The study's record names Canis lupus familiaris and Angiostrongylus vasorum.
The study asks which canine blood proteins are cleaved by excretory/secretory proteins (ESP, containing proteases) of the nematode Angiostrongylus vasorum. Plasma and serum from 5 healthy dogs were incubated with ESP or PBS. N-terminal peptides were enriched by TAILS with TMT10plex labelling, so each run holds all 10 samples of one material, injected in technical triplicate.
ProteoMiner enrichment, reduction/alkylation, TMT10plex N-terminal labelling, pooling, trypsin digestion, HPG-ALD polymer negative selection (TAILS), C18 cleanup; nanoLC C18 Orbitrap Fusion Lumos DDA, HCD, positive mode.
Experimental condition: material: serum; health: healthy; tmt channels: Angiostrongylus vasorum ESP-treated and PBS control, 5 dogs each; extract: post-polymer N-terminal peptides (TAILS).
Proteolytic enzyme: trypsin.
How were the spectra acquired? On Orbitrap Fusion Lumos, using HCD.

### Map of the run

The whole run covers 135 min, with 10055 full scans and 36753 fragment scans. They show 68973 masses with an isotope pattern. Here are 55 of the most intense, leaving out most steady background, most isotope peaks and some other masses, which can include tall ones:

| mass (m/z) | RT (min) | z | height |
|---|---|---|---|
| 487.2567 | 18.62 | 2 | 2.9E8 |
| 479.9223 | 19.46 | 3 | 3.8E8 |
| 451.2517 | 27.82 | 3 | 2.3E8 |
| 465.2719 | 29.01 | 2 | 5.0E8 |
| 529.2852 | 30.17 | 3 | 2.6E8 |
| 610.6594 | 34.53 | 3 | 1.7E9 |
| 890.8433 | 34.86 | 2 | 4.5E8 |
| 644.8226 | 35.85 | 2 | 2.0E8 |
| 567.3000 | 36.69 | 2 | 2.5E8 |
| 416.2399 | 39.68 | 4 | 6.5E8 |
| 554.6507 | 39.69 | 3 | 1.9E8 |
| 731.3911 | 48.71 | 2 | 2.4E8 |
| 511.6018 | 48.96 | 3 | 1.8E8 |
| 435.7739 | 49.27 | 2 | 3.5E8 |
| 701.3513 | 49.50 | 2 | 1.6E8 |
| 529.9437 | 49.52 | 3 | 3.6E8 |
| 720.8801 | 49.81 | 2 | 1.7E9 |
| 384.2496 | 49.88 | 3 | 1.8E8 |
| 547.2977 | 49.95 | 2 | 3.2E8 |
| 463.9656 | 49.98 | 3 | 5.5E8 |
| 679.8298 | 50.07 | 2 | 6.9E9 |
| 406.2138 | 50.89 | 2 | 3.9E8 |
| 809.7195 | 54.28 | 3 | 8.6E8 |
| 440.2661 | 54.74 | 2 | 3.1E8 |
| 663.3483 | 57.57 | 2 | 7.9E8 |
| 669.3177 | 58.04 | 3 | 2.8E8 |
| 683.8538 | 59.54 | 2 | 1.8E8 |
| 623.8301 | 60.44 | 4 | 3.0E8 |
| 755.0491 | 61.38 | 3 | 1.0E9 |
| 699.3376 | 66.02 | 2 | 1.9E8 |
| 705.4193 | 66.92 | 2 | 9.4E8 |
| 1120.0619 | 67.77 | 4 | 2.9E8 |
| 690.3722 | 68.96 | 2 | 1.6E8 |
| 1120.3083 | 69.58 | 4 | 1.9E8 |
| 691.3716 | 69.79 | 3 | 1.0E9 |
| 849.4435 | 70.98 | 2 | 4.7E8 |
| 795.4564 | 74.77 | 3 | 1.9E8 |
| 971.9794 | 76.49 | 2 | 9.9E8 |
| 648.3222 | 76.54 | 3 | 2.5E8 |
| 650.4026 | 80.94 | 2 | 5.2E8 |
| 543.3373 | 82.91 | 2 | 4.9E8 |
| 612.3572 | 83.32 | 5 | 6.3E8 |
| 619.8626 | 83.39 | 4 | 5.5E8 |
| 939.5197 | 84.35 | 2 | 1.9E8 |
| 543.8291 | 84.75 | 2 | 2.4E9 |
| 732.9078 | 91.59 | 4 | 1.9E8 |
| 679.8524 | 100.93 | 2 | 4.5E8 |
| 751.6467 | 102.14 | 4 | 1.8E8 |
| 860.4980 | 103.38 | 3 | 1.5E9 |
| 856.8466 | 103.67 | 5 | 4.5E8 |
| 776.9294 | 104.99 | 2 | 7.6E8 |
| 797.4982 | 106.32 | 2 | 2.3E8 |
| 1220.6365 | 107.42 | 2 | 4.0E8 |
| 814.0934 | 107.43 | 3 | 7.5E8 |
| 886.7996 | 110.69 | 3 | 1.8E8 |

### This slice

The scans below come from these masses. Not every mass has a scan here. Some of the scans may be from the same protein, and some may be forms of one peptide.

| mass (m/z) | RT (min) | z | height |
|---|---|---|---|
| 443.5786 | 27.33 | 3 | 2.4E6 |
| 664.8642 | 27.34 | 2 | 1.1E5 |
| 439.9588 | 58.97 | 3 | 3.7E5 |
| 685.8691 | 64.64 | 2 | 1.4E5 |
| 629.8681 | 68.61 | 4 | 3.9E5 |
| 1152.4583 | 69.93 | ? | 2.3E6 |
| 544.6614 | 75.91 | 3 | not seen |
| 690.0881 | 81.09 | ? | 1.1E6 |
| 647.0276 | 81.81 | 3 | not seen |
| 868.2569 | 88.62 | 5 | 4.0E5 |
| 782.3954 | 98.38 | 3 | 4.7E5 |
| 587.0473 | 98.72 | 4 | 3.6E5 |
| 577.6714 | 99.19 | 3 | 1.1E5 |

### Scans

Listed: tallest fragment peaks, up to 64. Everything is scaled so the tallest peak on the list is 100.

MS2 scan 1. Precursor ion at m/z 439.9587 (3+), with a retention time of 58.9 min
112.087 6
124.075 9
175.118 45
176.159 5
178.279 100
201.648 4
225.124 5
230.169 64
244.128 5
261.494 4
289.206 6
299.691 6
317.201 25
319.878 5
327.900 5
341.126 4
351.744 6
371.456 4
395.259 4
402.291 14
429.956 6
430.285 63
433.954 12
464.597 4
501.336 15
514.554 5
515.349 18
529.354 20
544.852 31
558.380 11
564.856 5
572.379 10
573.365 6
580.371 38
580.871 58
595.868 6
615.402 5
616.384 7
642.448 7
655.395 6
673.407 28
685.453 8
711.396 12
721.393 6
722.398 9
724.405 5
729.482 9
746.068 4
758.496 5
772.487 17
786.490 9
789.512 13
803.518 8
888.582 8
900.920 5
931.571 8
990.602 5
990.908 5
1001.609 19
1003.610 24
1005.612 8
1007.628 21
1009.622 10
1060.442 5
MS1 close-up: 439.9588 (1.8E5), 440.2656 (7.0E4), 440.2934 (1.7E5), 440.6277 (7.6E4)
Leading candidate: [TMT6plex]-SIVSGLK[TMT6plex]R (99%)
Matched peaks: 112.087 Imm-R-17, 175.118 y1, 230.169 cleaved tag, 244.128 int VSG, 289.206 a1, 317.201 b1, 351.744 y4^2, 395.259 y5^2, 402.291 a2, 430.285 b2, 433.954 p-18^3, 501.336 y7^2, 515.349 y2-17, 529.354 b3, 572.379 b7^2, 615.402 int SGLK[TMT6plex], 616.384 b4, 655.395 b5-18, 673.407 b5, 685.453 y4-17, 758.496 a6, 772.487 y5-17, 786.490 b6, 789.512 y5, 888.582 y6

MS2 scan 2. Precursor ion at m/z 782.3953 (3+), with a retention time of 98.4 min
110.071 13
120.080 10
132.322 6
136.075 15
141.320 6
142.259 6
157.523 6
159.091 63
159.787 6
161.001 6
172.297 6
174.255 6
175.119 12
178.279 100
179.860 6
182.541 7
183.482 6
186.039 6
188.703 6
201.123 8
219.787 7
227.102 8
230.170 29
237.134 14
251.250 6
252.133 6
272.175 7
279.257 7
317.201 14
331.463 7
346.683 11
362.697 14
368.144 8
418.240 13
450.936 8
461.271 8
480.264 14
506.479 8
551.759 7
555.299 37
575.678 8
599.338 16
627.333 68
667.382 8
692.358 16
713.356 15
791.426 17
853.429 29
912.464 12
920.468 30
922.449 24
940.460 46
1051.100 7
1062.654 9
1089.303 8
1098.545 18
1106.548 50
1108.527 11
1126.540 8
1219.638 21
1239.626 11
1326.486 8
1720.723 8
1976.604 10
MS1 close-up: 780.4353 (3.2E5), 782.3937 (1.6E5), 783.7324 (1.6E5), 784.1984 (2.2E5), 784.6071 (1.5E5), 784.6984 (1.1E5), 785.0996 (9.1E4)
Leading candidate: [TMT6plex]-SYFPESWLWEVHHVSGR (99%)
Matched peaks: 110.071 Imm-H, 120.080 Imm-F, 136.075 Imm-Y, 159.091 Imm-W, 175.119 y1, 227.102 int PE, 230.170 cleaved tag, 237.134 int VH, 317.201 b1, 346.683 y6^2, 418.240 y4, 480.264 b2, 555.299 y5, 599.338 a3, 627.333 b3, 692.358 y6, 791.426 y7, 853.429 b5, 912.464 a6, 920.468 y8, 922.449 b6-18, 940.460 b6, 1098.545 a7, 1106.548 y9, 1108.527 b7-18, 1126.540 b7, 1219.638 y10, 1239.626 b8

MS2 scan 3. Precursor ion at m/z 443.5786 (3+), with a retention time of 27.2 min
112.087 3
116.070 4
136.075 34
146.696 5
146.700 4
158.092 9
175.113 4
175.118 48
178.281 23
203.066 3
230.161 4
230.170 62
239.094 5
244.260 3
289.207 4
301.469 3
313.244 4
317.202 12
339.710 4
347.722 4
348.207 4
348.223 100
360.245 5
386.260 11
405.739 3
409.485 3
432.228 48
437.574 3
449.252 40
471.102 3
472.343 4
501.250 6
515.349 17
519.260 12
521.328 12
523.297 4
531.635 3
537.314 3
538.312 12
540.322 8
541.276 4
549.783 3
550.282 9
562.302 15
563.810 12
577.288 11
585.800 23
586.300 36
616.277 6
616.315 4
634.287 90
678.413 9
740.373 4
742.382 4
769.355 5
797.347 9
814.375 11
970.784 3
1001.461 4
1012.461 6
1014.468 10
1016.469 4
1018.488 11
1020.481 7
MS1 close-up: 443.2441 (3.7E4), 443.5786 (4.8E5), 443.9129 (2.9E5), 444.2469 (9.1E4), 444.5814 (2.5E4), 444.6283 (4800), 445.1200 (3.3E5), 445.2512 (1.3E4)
Leading candidate: [TMT6plex]-SDSDYK[TMT6plex]R (99%)
Matched peaks: 112.087 Imm-R-17, 136.075 Imm-Y, 158.092 y1-17, 175.118 y1, 203.066 int DS, 230.170 cleaved tag, 289.207 a1, 317.202 b1, 339.710 y3-17^2, 348.223 y3^2, 405.739 y4^2, 432.228 b2, 437.574 p-18^3, 449.252 y5^2, 501.250 b3-18, 515.349 y2-17, 519.260 b3, 521.328 int YK[TMT6plex], 616.277 b4-18, 634.287 b4, 678.413 y3-17, 769.355 a5, 797.347 b5

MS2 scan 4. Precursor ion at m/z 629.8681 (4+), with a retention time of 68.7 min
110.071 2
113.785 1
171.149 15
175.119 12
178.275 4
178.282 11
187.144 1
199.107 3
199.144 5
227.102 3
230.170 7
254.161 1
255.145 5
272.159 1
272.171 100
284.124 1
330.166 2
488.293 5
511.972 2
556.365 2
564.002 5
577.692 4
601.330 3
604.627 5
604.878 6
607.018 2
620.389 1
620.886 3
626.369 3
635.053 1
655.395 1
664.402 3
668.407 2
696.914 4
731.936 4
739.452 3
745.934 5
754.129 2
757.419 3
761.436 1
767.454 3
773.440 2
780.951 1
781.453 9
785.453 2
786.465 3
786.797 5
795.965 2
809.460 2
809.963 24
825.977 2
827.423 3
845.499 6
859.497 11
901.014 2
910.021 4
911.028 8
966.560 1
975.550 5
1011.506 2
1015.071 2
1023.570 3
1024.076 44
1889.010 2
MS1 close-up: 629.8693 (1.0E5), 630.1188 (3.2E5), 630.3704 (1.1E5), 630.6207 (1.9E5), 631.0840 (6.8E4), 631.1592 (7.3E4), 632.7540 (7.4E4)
Leading candidate: VVPEGIK[TMT6plex]K[TMT6plex]ESYAGVTLDPR (75%); or other (25%)
Matched peaks: 171.149 a2, 175.119 y1, 199.144 b2, 230.170 cleaved tag, 254.161 y2-18, 255.145 y2-17, 272.171 y2, 284.124 int PEG, 330.166 int TLD, 601.330 y5, 757.419 y7, 773.440 y17^3, 781.453 b18^3

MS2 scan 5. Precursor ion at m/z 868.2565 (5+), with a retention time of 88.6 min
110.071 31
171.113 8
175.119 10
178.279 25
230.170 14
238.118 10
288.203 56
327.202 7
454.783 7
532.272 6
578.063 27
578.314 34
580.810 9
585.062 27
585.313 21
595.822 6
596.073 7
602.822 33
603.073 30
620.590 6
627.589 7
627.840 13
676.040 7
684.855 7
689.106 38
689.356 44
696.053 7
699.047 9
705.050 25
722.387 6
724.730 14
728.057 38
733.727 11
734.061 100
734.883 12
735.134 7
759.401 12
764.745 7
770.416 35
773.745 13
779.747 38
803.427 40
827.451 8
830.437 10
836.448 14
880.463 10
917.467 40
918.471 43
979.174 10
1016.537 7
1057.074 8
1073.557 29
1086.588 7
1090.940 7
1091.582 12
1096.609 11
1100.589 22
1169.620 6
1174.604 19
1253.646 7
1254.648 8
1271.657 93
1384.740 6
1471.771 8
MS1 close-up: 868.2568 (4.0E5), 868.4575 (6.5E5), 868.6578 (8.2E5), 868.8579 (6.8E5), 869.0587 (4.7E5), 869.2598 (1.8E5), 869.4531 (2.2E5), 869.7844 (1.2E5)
Leading candidate: [TMT6plex]-ASYK[TMT6plex]PSK[TMT6plex]EESSSGSSHAVMDISLPTGVSANIEDLR (99%)
Matched peaks: 110.071 Imm-H, 171.113 int AV, 175.119 y1, 230.170 cleaved tag, 288.203 y2, 454.783 b4^2, 532.272 y4, 676.040 b13^3, 705.050 b14^3, 734.061 b15^3, 759.401 y6, 779.747 b16^3, 803.427 b17^3, 830.437 y7, 836.448 b18^3, 917.467 y8, 918.471 b20^3, 1016.537 y9, 1057.074 b14^2, 1073.557 y10, 1091.582 b15-18^2, 1100.589 b15^2, 1174.604 y11, 1253.646 y12-18, 1254.648 y12-18 M+1, 1271.657 y12, 1384.740 y13, 1471.771 y14

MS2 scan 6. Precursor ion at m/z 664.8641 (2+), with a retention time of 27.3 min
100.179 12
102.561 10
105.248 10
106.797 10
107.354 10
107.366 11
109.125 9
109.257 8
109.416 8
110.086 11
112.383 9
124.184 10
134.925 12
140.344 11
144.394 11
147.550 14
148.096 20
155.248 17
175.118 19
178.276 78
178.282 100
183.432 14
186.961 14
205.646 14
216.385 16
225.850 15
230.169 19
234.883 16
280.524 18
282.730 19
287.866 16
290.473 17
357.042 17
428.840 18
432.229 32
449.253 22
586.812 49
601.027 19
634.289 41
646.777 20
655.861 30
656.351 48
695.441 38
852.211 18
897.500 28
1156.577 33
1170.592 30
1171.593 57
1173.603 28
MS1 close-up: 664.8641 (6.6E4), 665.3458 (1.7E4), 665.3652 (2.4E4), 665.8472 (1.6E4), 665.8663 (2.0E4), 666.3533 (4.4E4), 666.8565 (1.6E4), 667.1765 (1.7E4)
Same neutral mass as scan 3, at another charge and at about the same time. The peaks in common include that scan's b2, b4, y1 and y5^2.
Leading candidate: [TMT6plex]-SDSDYK[TMT6plex]R (60%); or other (40%)
Matched peaks: 175.118 y1, 230.169 cleaved tag, 432.229 b2, 449.253 y5^2, 634.289 b4, 655.861 p-18^2, 656.351 p-17^2, 695.441 y3, 897.500 y5

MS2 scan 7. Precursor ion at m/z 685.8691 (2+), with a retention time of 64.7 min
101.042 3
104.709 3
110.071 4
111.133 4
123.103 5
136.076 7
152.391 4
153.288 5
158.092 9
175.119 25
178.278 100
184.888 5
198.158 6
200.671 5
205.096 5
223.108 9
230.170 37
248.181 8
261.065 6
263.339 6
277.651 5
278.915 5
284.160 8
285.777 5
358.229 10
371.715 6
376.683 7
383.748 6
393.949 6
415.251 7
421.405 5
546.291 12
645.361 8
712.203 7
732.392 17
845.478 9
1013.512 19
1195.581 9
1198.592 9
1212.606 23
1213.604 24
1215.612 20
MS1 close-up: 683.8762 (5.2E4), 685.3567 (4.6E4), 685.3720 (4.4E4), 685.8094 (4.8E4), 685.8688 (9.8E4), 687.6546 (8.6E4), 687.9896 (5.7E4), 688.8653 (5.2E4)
Leading candidate: [TMT6plex]-QGMVSITSYR (99%)
Matched peaks: 136.076 Imm-Y, 158.092 y1-17, 175.119 y1, 230.170 cleaved tag, 358.229 b1, 415.251 b2, 546.291 b3, 645.361 b4, 732.392 b5, 845.478 b6, 1013.512 y9

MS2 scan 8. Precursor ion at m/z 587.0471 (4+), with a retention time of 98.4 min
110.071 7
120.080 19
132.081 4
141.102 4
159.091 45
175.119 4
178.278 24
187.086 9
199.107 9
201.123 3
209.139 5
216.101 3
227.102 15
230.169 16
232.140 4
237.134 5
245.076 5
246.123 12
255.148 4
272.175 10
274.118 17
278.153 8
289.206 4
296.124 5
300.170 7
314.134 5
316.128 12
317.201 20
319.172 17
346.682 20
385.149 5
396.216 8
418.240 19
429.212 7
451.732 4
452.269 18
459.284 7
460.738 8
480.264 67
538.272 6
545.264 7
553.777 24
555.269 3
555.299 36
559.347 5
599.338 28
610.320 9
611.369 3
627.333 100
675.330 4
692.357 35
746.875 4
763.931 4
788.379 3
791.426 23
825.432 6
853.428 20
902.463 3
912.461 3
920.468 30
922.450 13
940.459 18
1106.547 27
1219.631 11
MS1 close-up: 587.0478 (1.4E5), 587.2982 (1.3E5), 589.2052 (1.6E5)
The same neutral mass as scan 2, in a different charge state and at about the same time. Shared peaks include that scan's y4, y5, y6, y6^2, y7, y8, y9 and y10.
Leading candidate: [TMT6plex]-SYFPESWLWEVHHVSGR (99%)
Matched peaks: 110.071 Imm-H, 120.080 Imm-F, 159.091 Imm-W, 175.119 y1, 199.107 int PE-28, 209.139 int VH-28, 227.102 int PE, 230.169 cleaved tag, 232.140 y2, 237.134 int VH, 246.123 int SW-28, 272.175 int WL-28, 274.118 int SW, 278.153 y5^2, 289.206 a1, 296.124 int PES-18, 300.170 int WL, 314.134 int PES, 316.128 int WE, 317.201 b1, 319.172 y3, 346.682 y6^2, 396.216 y7^2, 418.240 y4, 429.212 int LWE, 451.732 y8-18^2, 452.269 a2, 460.738 y8^2, 480.264 b2, 538.272 y5-17, 545.264 y9-17^2, 553.777 y9^2, 555.299 y5, 599.338 a3, 610.320 y10^2, 627.333 b3, 675.330 y6-17, 692.357 y6, 746.875 y12^2, 791.426 y7, 825.432 a5, 853.428 b5, 902.463 y8-18, 912.461 a6, 920.468 y8, 922.450 b6-18, 940.459 b6, 1106.547 y9, 1219.631 y10

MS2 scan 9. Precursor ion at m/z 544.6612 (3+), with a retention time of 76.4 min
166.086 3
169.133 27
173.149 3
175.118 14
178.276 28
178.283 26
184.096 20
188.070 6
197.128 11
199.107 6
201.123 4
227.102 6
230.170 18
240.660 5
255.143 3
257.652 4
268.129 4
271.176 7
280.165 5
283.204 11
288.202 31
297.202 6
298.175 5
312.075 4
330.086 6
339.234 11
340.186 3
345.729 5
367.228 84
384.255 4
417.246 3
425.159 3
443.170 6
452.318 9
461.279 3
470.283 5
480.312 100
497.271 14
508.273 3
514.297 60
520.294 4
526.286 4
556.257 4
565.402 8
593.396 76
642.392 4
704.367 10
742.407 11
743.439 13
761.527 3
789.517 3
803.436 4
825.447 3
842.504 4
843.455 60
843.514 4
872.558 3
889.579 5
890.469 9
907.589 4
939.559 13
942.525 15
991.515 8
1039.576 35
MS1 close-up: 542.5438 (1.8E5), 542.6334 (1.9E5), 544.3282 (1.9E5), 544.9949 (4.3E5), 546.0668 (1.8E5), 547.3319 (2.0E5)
Leading candidate: [TMT6plex]-HLLPVTK[Succinyl]PEIR (90%)
Matched peaks: 169.133 int PV-28, 175.118 y1, 197.128 int PV, 199.107 int PE-28, 201.123 int VT, 227.102 int PE, 230.170 cleaved tag, 240.660 b2^2, 257.652 y4^2, 271.176 y2-17, 280.165 int PVT-18, 288.202 y2, 297.202 b3^2, 298.175 int PVT, 339.234 a1, 340.186 int PEI, 345.729 b4^2, 367.228 b1, 417.246 y3, 452.318 a2, 480.312 b2, 497.271 y4-17, 514.297 y4, 520.294 y8^2, 526.286 int PVTK[Succinyl], 556.257 int TK[Succinyl]PE, 565.402 a3, 593.396 b3, 742.407 y5, 761.527 a5, 789.517 b5, 825.447 y6-18, 843.455 y6, 872.558 b6-18, 942.525 y7, 1039.576 y8

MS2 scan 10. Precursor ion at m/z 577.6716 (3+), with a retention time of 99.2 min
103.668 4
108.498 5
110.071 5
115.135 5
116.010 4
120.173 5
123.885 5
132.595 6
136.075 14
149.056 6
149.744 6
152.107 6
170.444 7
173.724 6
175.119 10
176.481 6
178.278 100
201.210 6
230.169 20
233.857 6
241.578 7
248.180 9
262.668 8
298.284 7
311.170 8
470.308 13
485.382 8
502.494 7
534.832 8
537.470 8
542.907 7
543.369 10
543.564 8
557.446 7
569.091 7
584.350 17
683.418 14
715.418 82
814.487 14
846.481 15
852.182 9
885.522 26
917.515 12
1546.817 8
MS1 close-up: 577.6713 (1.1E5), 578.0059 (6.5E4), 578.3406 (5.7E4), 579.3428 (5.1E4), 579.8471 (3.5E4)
Leading candidate: [TMT6plex]-LSLGDVAYVNPVVR (99%)
Matched peaks: 136.075 Imm-Y, 175.119 y1, 230.169 cleaved tag, 311.170 int VNP, 470.308 y4, 543.369 b3, 584.350 y5, 683.418 y6, 715.418 b5, 814.487 b6, 846.481 y7, 885.522 b7, 917.515 y8

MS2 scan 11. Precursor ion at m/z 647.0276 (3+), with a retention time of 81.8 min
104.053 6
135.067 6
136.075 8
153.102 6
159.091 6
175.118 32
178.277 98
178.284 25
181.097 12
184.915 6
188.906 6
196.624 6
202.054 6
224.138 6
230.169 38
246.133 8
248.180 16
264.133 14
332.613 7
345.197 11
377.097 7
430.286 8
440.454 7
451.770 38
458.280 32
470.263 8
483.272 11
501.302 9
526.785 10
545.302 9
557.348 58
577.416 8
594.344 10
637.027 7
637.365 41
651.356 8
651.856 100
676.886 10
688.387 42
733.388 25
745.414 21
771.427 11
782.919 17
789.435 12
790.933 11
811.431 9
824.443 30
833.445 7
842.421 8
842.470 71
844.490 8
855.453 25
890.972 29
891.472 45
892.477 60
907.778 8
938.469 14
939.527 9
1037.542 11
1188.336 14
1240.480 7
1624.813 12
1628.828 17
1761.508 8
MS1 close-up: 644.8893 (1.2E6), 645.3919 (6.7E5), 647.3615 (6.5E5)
Leading candidate: [TMT6plex]-EGK[TMT6plex]EVWDYVTVR (99%)
Matched peaks: 136.075 Imm-Y, 159.091 Imm-W, 175.118 y1, 230.169 cleaved tag, 451.770 b4^2, 501.302 b5^2, 594.344 b6^2, 637.365 y5, 651.856 b7^2, 733.388 b8^2, 782.919 b9^2, 790.933 y11^2, 824.443 b10-18^2, 833.445 b10^2, 938.469 y7, 1037.542 y8

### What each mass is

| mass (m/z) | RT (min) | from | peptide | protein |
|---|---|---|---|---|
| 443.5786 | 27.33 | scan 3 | [TMT6plex]-SDSDYK[TMT6plex]R | Complement C5 (A0A8I3NVC1) |
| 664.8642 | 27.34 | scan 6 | [TMT6plex]-SDSDYK[TMT6plex]R (uncertain) | Complement C5 (A0A8I3NVC1), if the peptide is right |
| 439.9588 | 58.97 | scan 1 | [TMT6plex]-SIVSGLK[TMT6plex]R | Complement C5 (A0A8I3NVC1) |
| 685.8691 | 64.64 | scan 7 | [TMT6plex]-QGMVSITSYR | Complement C5 (A0A8I3NVC1) |
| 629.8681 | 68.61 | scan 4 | VVPEGIK[TMT6plex]K[TMT6plex]ESYAGVTLDPR (uncertain) | Complement C5 (A0A8I3NVC1), if the peptide is right |
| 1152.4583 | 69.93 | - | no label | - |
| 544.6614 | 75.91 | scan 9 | [TMT6plex]-HLLPVTK[Succinyl]PEIR | Complement C5 (A0A8I3NVC1) |
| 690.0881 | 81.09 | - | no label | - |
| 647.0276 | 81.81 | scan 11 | [TMT6plex]-EGK[TMT6plex]EVWDYVTVR | SCPEP1 |
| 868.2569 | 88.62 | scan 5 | [TMT6plex]-ASYK[TMT6plex]PSK[TMT6plex]EESSSGSSHAVMDISLPTGVSANIEDLR | Complement C5 (A0A8I3NVC1) |
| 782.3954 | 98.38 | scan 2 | [TMT6plex]-SYFPESWLWEVHHVSGR | Complement C5 (A0A8I3NVC1) |
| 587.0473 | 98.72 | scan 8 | [TMT6plex]-SYFPESWLWEVHHVSGR | Complement C5 (A0A8I3NVC1) |
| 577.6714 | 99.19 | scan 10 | [TMT6plex]-LSLGDVAYVNPVVR | Complement C5 (A0A8I3NVC1) |

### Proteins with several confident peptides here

- Scans 1, 2, 3, 5, 7, 8, 9 and 10: 7 peptides of Complement C5 (C5, A0A8I3NVC1, Canis lupus). These scans cover residues 755-782, 1051-1060, 1207-1214, 1259-1272, 1395-1401 and 1406-1440 of its 1680 residues. Scans 4 and 6 may belong here too.